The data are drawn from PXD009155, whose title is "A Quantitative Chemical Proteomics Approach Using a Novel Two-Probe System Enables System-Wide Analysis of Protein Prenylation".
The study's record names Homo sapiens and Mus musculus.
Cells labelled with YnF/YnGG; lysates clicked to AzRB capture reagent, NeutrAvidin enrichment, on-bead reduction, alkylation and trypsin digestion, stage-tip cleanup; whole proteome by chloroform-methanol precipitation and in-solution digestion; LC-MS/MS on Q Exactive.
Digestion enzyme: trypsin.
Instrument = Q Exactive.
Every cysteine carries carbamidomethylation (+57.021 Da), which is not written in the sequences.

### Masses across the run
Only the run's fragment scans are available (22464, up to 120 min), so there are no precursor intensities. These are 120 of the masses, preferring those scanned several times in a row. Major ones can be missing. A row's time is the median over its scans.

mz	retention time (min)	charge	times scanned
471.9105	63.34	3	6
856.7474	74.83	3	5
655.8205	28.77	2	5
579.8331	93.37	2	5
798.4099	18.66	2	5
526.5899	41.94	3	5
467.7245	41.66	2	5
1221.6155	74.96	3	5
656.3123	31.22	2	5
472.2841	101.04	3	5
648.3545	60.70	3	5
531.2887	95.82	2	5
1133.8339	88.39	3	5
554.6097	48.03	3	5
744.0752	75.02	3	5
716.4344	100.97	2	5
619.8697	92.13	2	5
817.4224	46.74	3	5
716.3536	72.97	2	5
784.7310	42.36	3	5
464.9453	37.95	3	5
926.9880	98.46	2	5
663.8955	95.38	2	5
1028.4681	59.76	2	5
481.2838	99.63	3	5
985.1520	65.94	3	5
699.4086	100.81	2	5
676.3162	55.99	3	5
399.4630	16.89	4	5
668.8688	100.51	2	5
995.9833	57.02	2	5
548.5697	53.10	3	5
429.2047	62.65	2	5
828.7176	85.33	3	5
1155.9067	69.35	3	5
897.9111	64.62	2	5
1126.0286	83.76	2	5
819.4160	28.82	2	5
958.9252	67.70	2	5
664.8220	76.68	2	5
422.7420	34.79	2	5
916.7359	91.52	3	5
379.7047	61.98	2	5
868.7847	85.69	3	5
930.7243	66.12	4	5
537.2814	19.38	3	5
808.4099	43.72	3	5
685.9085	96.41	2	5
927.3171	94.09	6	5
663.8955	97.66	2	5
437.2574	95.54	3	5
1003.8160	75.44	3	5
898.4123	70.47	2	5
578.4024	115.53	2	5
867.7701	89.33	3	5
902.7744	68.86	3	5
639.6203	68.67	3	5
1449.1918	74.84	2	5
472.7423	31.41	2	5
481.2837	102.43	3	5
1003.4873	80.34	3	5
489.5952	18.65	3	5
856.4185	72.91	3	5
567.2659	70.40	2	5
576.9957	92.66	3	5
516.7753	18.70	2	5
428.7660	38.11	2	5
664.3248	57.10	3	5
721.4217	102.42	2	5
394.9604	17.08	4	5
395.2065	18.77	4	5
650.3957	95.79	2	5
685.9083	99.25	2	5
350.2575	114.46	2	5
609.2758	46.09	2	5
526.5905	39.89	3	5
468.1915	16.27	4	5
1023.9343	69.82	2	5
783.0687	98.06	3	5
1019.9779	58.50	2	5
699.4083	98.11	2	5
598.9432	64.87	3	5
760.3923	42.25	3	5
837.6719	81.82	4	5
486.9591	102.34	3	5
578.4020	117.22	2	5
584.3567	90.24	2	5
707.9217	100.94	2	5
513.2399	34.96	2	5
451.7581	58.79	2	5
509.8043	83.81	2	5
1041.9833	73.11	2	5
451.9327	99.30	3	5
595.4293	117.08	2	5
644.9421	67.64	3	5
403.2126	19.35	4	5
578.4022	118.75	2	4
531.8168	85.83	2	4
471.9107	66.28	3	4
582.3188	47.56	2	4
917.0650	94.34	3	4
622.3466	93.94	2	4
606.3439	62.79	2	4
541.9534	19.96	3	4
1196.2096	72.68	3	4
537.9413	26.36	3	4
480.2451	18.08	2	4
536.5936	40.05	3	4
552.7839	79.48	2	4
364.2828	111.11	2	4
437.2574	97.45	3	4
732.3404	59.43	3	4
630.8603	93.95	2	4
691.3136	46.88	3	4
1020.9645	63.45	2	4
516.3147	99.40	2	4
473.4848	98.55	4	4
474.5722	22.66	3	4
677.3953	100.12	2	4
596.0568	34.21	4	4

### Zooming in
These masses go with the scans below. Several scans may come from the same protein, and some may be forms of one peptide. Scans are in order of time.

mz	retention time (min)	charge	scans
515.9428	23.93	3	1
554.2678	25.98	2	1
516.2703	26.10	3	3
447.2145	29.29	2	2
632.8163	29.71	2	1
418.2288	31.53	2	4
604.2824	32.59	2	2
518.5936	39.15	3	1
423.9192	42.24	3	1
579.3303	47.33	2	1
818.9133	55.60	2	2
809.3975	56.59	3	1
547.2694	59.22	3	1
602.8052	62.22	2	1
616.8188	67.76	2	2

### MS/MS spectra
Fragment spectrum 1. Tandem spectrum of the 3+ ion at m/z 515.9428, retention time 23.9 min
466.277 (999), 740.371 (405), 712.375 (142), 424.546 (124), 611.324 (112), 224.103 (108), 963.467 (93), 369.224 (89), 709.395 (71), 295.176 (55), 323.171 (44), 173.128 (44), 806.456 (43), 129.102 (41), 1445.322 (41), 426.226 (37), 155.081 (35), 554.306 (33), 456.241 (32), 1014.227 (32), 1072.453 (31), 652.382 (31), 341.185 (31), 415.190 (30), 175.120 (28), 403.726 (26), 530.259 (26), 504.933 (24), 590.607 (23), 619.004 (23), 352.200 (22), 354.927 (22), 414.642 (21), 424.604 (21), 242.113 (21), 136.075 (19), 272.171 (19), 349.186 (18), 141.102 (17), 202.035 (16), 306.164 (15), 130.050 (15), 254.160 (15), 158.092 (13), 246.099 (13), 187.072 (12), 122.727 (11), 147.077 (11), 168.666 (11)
Ion assignments: y1 at 175.12; y2 at 272.17; y3 at 369.22; y4 at 466.28; y6 at 652.38; y7 at 709.40; y8 at 806.46; y8++ at 403.73; b2 at 254.16; b5 at 554.31; b6 at 611.32; b6++ at 306.16; b7 at 740.37; y1-NH3 at 158.09; y3-NH3 at 352.20; b10-H2O at 963.47; a7 at 712.38; int(PG) at 155.08; int(GE) at 187.07; int(PGS-H2O) at 224.10; int(PGS) at 242.11
Potential peptides:
1. RPSVNGEPGSVPPPR, 0.99

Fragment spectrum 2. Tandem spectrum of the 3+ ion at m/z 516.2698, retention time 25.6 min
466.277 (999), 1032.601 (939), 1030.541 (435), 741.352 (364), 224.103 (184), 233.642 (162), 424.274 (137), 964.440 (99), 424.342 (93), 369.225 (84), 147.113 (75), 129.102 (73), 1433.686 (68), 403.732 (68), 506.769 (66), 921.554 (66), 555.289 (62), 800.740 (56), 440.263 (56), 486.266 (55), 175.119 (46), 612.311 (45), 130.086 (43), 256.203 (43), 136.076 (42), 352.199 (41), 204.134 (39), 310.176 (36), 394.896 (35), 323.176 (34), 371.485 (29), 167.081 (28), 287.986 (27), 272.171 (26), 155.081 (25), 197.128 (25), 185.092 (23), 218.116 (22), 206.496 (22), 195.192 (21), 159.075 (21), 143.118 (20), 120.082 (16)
Compared with scan 1, this peptide measures about 0.98 Da heavier. Shared peaks include scan 1's y1, y2, y3, y4 and y8++. Shifted by that mass: that scan's b5 to 555.29, b6 to 612.31, b7 to 741.35.
Ion assignments: y1 at 175.12; y2 at 272.17; y3 at 369.23; y4 at 466.28; y4++ at 233.64; y8++ at 403.73; b4 at 440.26; b5 at 555.29; b6 at 612.31; b7 at 741.35; y3-NH3 at 352.20; b10-H2O at 964.44; int(PG) at 155.08; int(PS-H2O) at 167.08; int(PS) at 185.09; int(VP) at 197.13
Potential peptides:
1. RPSVN[Deamidated]GEPGSVPPPR, 0.99

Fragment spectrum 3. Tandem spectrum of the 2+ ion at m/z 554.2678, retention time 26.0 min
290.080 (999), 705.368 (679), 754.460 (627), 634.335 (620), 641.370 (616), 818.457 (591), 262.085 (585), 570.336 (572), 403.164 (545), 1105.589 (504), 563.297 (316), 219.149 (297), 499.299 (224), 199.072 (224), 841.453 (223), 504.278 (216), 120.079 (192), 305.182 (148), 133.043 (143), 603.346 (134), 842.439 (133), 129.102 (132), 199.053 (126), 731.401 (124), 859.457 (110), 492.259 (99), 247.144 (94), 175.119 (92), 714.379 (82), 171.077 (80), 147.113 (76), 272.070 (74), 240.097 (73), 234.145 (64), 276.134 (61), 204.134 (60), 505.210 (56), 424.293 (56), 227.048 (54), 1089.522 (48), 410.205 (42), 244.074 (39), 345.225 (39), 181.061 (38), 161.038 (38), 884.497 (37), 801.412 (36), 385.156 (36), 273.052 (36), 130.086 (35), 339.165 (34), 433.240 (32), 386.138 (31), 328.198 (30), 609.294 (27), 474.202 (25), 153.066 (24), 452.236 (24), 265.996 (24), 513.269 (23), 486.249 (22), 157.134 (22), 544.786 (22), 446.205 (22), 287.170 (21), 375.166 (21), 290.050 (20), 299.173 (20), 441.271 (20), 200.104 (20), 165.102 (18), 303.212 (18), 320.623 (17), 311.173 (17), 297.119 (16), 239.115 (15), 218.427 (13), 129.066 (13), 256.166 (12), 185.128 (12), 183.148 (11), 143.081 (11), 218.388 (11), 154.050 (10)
Ion assignments: y1 at 175.12; y2 at 345.23; y3 at 492.26; y4 at 563.30; y5 at 634.34; y6 at 705.37; y7 at 818.46; b2 at 290.08; b3 at 403.16; b4 at 474.20; y2-NH3 at 328.20; y4-CH4SO at 499.30; y5-CH4SO at 570.34; y6-CH4SO at 641.37; y7-CH4SO at 754.46; b2-H2O at 272.07; b3-H2O at 385.16; a1 at 133.04; a2 at 262.09; a3 at 375.17; a4 at 446.21; int(AA) at 143.08; int(LA-CO) at 157.13; int(LA) at 185.13; int(LAA) at 256.17
Potential peptides:
1. CELAAAM[Oxidation]K[Acetyl]R, 0.90

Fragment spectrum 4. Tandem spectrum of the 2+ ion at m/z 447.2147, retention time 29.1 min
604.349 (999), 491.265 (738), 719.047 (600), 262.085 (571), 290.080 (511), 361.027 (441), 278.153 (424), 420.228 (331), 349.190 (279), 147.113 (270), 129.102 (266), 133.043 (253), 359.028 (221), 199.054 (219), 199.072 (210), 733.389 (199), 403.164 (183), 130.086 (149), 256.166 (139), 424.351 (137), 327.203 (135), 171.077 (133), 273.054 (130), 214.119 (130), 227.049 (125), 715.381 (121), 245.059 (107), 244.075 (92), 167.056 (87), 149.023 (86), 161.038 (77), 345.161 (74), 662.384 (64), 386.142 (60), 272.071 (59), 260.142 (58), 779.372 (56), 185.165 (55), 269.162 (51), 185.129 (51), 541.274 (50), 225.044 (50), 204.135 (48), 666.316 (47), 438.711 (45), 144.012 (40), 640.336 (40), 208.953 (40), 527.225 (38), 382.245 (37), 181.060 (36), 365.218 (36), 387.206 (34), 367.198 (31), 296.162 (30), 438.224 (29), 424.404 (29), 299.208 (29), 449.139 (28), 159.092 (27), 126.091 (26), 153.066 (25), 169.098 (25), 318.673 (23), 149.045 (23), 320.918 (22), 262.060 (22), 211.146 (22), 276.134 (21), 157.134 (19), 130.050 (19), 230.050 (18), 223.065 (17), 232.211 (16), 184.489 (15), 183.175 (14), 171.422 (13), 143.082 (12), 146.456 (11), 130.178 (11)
Compared with scan 3, this peptide measures about 214.11 Da lighter. Shared peaks include scan 3's b2 and b3. Shifted by that mass: that scan's y3 to 278.15 (y2 here), y4 to 349.19 (y3 here), y5 to 420.23 (y4 here), y6 to 491.27 (y5 here), y7 to 604.35 (y6 here).
Ion assignments: y1 at 147.11; y2 at 278.15; y3 at 349.19; y4 at 420.23; y5 at 491.27; y6 at 604.35; y7 at 733.39; y7++ at 367.20; b2 at 290.08; b3 at 403.16; y1-H2O at 129.10; y1-NH3 at 130.09; y2-H2O at 260.14; y7-H2O at 715.38; b2-H2O at 272.07; b5-H2O at 527.23; a1 at 133.04; a2 at 262.09; int(AA) at 143.08; int(LA-CO) at 157.13; int(LA) at 185.13; int(AAA) at 214.12; int(LAA) at 256.17; int(LAAA) at 327.20; int(AAAM) at 345.16
Potential peptides:
1. CELAAAMK, 0.99

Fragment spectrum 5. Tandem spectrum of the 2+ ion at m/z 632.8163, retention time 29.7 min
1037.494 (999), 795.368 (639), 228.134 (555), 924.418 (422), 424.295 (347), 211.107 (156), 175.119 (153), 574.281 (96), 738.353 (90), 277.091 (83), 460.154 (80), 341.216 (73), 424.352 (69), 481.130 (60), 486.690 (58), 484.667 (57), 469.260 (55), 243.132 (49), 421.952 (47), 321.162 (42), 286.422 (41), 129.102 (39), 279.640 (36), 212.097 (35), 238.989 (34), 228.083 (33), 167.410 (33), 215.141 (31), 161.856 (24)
Ion assignments: y1 at 175.12; y8 at 738.35; y9 at 795.37; y10 at 924.42; y11 at 1037.49; b2 at 228.13; b3 at 341.22; y12-H2O++ at 574.28; b2-NH3 at 211.11; int(LE-CO) at 215.14; int(LE) at 243.13
Potential peptides:
1. VQLEGGGGAGTYR, 0.90

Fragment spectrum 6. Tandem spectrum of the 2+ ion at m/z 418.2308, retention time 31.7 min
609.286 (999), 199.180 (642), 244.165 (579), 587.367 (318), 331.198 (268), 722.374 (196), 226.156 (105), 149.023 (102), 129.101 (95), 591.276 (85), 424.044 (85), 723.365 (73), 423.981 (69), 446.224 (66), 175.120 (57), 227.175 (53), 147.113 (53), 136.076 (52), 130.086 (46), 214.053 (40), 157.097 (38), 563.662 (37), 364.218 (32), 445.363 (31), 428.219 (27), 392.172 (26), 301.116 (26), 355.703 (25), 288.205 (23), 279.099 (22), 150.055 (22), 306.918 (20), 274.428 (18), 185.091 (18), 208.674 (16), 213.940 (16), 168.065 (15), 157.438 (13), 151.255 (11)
Ion assignments: y1 at 147.11; y2 at 244.17; y3 at 331.20; y4 at 446.22; y5 at 609.29; y6 at 722.37; b2 at 227.18; y1-H2O at 129.10; y1-NH3 at 130.09; y2-H2O at 226.16; y5-H2O at 591.28; a2 at 199.18; int(SP-CO) at 157.10; int(SP) at 185.09; int(YD) at 279.10; imm Y at 136.08
Potential peptides:
1. LLYDSPK, 0.99

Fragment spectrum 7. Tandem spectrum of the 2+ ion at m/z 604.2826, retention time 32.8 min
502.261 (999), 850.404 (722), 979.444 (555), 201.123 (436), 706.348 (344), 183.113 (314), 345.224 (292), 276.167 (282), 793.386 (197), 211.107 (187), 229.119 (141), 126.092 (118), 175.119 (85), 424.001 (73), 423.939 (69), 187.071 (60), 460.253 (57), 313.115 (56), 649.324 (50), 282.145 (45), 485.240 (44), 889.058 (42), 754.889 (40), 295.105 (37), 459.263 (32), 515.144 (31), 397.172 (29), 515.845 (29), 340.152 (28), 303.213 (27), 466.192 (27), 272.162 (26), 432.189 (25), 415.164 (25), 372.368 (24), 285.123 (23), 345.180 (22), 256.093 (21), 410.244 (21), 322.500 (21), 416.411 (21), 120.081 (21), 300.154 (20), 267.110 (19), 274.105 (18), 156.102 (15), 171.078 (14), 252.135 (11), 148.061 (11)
Ion assignments: y1 at 175.12; y2 at 276.17; y4 at 502.26; y5 at 649.32; y6 at 706.35; y7 at 793.39; y8 at 850.40; y9 at 979.44; b2 at 229.12; y4-NH3 at 485.24; b2-H2O at 211.11; b3-H2O at 340.15; b4-H2O at 397.17; a2 at 201.12; int(EG) at 187.07; int(EGS-H2O) at 256.09; int(EGS) at 274.11; imm F at 120.08
Potential peptides:
1. EVEGSGFPETR, 0.99

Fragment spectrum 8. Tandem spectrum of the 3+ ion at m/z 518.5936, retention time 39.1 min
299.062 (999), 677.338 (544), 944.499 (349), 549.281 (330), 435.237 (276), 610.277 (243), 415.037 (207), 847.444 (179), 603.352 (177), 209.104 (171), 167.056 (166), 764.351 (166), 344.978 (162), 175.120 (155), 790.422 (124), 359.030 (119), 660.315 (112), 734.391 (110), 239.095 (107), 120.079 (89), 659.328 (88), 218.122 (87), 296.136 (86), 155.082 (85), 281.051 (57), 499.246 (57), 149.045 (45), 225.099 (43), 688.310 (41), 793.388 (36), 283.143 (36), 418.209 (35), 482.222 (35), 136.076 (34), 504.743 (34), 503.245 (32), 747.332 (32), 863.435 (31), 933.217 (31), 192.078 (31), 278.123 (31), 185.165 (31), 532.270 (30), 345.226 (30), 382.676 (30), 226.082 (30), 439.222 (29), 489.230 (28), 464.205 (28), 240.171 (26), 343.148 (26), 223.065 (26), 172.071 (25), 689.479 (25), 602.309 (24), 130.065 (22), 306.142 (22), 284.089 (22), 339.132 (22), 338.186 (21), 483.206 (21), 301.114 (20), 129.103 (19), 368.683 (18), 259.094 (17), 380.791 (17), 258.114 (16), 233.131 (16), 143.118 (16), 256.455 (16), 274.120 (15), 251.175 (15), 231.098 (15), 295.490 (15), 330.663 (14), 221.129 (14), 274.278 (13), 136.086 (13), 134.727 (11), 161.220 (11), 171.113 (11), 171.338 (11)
Ion assignments: y1 at 175.12; y2 at 338.19; y3 at 435.24; y3++ at 218.12; y4 at 549.28; y5 at 677.34; y6 at 790.42; y7 at 847.44; y8 at 944.50; b2 at 209.10; b3 at 296.14; b4 at 482.22; b5 at 610.28; b7 at 764.35; b7++ at 382.68; b8++ at 439.22; b9++ at 503.25; y3-NH3 at 418.21; y5-NH3 at 660.32; y5-NH3++ at 330.66; b3-H2O at 278.12; b4-H2O at 464.21; b7-NH3 at 747.33; int(GI-CO) at 143.12; int(PG) at 155.08; int(GI) at 171.11; int(HS) at 225.10; int(SW) at 274.12; int(QPG) at 283.14; imm Y at 136.08
Potential peptides:
1. AHSWQPGIQNPYR, 0.99

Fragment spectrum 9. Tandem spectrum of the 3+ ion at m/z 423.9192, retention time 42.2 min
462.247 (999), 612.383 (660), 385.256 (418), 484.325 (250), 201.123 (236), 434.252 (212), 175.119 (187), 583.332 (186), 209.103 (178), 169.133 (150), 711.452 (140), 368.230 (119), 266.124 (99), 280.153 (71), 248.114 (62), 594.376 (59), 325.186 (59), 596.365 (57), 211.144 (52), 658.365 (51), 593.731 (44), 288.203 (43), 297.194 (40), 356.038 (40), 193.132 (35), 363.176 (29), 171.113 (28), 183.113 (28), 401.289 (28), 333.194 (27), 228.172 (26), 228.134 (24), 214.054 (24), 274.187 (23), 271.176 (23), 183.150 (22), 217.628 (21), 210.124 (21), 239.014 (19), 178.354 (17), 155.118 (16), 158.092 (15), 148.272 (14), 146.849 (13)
Ion assignments: y2 at 288.20; y3 at 385.26; y3++ at 193.13; y4 at 484.33; y5 at 612.38; y6 at 711.45; b2 at 209.10; b3 at 266.12; b4 at 363.18; b5 at 462.25; b6++ at 280.15; b7 at 658.37; y2-NH3 at 271.18; y3-NH3 at 368.23; b3-H2O at 248.11; a5 at 434.25; int(VQ) at 228.13; int(PVQ) at 325.19
Potential peptides:
1. HAGPVPVQVPVR[Methyl], 0.40

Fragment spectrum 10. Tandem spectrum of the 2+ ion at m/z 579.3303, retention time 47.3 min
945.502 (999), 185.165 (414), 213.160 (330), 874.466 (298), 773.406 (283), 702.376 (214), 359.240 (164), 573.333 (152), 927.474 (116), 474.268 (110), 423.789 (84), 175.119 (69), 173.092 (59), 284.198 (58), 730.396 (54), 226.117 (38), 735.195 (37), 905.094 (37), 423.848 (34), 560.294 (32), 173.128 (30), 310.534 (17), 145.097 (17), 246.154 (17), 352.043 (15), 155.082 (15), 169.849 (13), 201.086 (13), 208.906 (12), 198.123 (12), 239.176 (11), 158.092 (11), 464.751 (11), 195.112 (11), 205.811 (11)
Ion assignments: y1 at 175.12; y2 at 246.15; y3 at 359.24; y4 at 474.27; y5 at 573.33; y6 at 702.38; y7 at 773.41; y8 at 874.47; y9 at 945.50; b2 at 213.16; b3 at 284.20; y1-NH3 at 158.09; y9-H2O at 927.47; a2 at 185.17; int(AT-CO) at 145.10; int(AT-H2O) at 155.08; int(AT) at 173.09; int(AE) at 201.09
Potential peptides:
1. VLATAEVDLAR, 0.99

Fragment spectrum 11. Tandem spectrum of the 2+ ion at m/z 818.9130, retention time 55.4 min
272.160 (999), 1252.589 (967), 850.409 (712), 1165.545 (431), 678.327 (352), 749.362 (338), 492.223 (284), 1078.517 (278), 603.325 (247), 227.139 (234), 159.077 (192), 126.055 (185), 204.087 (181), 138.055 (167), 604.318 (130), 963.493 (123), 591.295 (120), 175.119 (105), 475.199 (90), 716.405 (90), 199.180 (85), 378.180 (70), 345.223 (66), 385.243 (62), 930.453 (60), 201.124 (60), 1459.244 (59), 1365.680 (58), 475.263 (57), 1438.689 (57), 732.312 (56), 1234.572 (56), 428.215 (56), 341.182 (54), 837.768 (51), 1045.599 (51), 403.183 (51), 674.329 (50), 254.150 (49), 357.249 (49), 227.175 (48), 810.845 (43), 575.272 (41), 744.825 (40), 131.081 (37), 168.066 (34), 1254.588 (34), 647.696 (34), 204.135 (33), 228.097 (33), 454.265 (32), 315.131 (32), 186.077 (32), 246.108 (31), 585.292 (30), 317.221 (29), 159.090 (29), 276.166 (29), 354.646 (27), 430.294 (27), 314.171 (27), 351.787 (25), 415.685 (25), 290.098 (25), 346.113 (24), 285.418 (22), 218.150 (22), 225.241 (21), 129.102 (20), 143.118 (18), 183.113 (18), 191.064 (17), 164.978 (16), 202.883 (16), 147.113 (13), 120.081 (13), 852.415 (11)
Ion assignments: y1 at 147.11; y2 at 218.15; y3 at 378.18; y4 at 492.22; y5 at 591.30; y6 at 678.33; y7 at 749.36; y8 at 850.41; y9 at 963.49; y10 at 1078.52; y11 at 1165.55; y12 at 1252.59; y13 at 1365.68; b2 at 159.08; b3 at 272.16; b4 at 385.24; b7 at 674.33; y1-H2O at 129.10; y2-NH3 at 201.12; y4-NH3 at 475.20; y12-H2O at 1234.57; b3-H2O at 254.15; b5-H2O at 454.27; a2 at 131.08; a4 at 357.25; int(LL-CO) at 199.18; int(LL) at 227.18; int(SSD) at 290.10; int(LSSD) at 403.18
Potential peptides:
1. SALLSSDITASVNCAK, 0.99

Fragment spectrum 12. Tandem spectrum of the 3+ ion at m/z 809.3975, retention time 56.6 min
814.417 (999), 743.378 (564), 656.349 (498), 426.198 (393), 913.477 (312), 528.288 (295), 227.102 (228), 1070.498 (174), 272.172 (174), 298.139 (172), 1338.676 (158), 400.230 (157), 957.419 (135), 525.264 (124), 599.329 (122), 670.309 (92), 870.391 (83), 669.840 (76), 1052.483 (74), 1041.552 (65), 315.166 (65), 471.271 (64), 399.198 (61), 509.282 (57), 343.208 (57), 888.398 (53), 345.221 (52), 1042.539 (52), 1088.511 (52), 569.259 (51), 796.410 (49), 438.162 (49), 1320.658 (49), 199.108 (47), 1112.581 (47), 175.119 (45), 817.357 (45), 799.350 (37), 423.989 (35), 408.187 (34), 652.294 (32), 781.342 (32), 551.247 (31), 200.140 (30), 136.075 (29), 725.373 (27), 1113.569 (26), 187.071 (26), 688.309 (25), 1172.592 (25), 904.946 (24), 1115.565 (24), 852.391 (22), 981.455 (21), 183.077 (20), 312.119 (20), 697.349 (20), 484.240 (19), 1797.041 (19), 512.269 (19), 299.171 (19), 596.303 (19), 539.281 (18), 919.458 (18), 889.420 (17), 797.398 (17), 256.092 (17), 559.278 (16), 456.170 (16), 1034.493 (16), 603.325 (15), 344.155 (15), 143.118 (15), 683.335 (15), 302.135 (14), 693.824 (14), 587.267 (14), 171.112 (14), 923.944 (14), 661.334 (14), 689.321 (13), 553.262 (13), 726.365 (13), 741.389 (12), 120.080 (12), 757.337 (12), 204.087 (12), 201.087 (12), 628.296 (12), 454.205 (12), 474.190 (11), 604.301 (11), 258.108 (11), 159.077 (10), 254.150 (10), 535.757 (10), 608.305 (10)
Ion assignments: y1 at 175.12; y2 at 272.17; y3 at 343.21; y4 at 400.23; y5 at 471.27; y6 at 528.29; y7 at 599.33; y8 at 656.35; y9 at 743.38; y10 at 814.42; y11 at 913.48; y12 at 1041.55; y13 at 1112.58; y15 at 1338.68; y15++ at 669.84; b2 at 201.09; b6 at 587.27; b7 at 688.31; b8 at 817.36; b9 at 888.40; b11 at 1088.51; y9-H2O at 725.37; y10-H2O at 796.41; y10-NH3 at 797.40; y10-NH3++ at 399.20; y12-H2O++ at 512.27; y15-H2O at 1320.66; y15-NH3++ at 661.33; b2-H2O at 183.08; b3-H2O at 312.12; b5-H2O at 456.17; b6-H2O at 569.26; b7-H2O at 670.31; b8-H2O at 799.35; b9-H2O at 870.39; b10-H2O at 957.42; b11-H2O at 1070.50; a3 at 302.14; int(VA-CO) at 143.12; int(AS) at 159.08; int(VA) at 171.11; int(EG) at 187.07; int(PE-CO) at 199.11; int(PE) at 227.10; int(AEG) at 258.11; int(PEA) at 298.14; int(AQV) at 299.17; int(VASG) at 315.17; int(PEAQ) at 426.20; int(PEAQV) at 525.26; int(PEAQVA) at 596.30
Potential peptides:
1. EAEGSLTEASLPEAQVASGAGAGAPR, 0.99

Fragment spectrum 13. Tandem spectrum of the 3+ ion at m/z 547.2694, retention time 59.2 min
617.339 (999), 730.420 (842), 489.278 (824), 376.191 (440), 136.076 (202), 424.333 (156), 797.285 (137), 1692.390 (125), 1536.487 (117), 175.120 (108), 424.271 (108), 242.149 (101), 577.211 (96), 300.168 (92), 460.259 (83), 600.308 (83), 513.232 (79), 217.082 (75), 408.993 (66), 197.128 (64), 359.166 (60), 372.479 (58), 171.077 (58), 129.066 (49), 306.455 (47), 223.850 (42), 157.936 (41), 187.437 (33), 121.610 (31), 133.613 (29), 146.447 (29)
Ion assignments: y1 at 175.12; y3 at 376.19; y4 at 489.28; y5 at 617.34; y6 at 730.42; b2 at 217.08; b6 at 577.21; b8 at 797.29; y3-NH3 at 359.17; y5-NH3 at 600.31; y5-H2O++ at 300.17; int(LQ) at 242.15; imm Y at 136.08
Potential peptides:
1. TDGSTDYGILQINSR, 0.99

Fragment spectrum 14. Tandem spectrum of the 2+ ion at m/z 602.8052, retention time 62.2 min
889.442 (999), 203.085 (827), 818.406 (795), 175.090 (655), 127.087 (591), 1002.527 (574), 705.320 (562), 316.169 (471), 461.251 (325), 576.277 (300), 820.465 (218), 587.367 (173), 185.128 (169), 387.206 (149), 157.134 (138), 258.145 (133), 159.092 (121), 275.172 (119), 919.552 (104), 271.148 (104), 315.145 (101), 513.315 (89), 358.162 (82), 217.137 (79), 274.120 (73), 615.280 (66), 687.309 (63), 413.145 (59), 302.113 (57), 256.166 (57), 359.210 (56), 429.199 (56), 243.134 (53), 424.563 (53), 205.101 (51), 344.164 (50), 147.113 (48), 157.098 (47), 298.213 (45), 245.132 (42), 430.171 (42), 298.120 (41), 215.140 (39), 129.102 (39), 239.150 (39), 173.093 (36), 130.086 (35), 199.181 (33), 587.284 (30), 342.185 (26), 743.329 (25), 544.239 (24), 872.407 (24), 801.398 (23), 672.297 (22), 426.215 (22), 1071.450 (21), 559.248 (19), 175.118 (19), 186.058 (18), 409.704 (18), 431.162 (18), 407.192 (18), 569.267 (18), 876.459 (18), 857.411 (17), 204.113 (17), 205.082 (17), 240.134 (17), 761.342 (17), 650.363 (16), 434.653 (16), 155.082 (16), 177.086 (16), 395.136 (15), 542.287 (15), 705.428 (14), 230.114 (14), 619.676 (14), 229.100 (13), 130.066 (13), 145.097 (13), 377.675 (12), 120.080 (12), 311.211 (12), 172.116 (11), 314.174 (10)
Ion assignments: y1 at 147.11; y2 at 275.17; y3 at 461.25; y4 at 576.28; y5 at 705.32; y6 at 818.41; y6++ at 409.70; y7 at 889.44; y8 at 1002.53; b2 at 203.09; b3 at 316.17; b4 at 387.21; y1-H2O at 129.10; y1-NH3 at 130.09; y2-NH3 at 258.15; y4-NH3 at 559.25; y5-H2O at 687.31; a2 at 175.09; a4 at 359.21; int(LA-CO) at 157.13; int(LA) at 185.13; int(IE-CO) at 215.14; int(ML-CO) at 217.14; int(IE) at 243.13; int(ML) at 245.13; int(DW-CO) at 274.12; int(LAI) at 298.21; int(DW) at 302.11; int(AIE) at 314.17; int(WQ) at 315.15; int(IED) at 358.16; int(AIED) at 429.20; int(DWQ) at 430.17; int(IEDW) at 544.24; imm W at 159.09
Potential peptides:
1. AMLAIEDWQK, 0.99

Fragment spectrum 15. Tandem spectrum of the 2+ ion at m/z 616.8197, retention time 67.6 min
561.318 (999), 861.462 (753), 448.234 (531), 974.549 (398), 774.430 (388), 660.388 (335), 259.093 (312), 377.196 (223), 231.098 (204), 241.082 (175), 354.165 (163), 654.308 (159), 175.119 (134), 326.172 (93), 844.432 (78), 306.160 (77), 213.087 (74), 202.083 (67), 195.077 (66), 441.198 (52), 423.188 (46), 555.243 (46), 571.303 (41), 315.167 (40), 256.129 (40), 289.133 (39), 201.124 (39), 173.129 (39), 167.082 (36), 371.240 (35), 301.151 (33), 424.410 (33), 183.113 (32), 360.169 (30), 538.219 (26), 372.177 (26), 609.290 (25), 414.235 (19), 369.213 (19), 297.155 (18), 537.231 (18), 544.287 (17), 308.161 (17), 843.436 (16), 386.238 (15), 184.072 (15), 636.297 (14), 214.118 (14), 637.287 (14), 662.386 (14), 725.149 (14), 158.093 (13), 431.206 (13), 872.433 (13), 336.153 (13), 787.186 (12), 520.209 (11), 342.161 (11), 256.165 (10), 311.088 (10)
Ion assignments: y1 at 175.12; y2 at 306.16; y3 at 377.20; y4 at 448.23; y5 at 561.32; y6 at 660.39; y7 at 774.43; y8 at 861.46; y9 at 974.55; b2 at 259.09; b3 at 372.18; y1-NH3 at 158.09; y2-NH3 at 289.13; y3-NH3 at 360.17; y4-NH3 at 431.21; y5-NH3 at 544.29; y8-NH3 at 844.43; b2-H2O at 241.08; b3-H2O at 354.17; b4-H2O at 441.20; b5-H2O at 555.24; b6-H2O at 654.31; a2 at 231.10; int(LS-CO) at 173.13; int(LS-H2O) at 183.11; int(SN-H2O) at 184.07; int(LS) at 201.12; int(SN) at 202.08; int(NV) at 214.12; int(LAA) at 256.17; int(LSN-H2O) at 297.16; int(SNV) at 301.15; int(LSN) at 315.17; int(LSNV) at 414.24
Potential peptides:
1. EELSNVLAAMR, 0.99

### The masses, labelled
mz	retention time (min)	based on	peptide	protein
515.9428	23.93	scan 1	RPSVNGEPGSVPPPR	EHBP1L1
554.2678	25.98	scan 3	CELAAAM[Oxidation]K[Acetyl]R	LYZ of Gallus gallus, a contaminant
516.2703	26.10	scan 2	RPSVN[Deamidated]GEPGSVPPPR	EHBP1L1
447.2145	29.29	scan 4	CELAAAMK	LYZ of Gallus gallus, a contaminant
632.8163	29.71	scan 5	VQLEGGGGAGTYR	EHBP1L1
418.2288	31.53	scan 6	LLYDSPK	MAPKAPK3
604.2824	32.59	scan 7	EVEGSGFPETR	EHBP1L1
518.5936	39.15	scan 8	AHSWQPGIQNPYR	EHBP1L1
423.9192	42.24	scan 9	HAGPVPVQVPVR[Methyl] (only a guess)	EHBP1L1, if the peptide is right
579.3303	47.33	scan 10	VLATAEVDLAR	EHBP1L1
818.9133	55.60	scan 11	SALLSSDITASVNCAK	LYZ of Gallus gallus, a contaminant
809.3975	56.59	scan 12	EAEGSLTEASLPEAQVASGAGAGAPR	EHBP1L1
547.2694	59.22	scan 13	TDGSTDYGILQINSR	LYZ of Gallus gallus, a contaminant
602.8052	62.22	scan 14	AMLAIEDWQK	EHBP1L1 (or a close relative)
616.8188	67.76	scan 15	EELSNVLAAMR	RPL36

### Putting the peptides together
- Scans 1, 2, 5, 7, 8, 10, 12 and 14: 7 peptides of EH domain-binding protein 1-like protein 1 (EHBP1L1, Q8N3D4). These scans cover residues 55-67, 112-122, 588-598, 989-1014, 1149-1161, 1255-1269 and 1447-1456 of its 1523 residues. 1 of the peptides could also come from a close relative. Scan 9 may belong here too.
- Scans 3, 4, 11 and 13: 4 peptides of Lysozyme C (LYZ, P00698, Gallus gallus), a common contaminant. These scans cover residues 24-32, 65-79 and 99-114 of its 147 residues.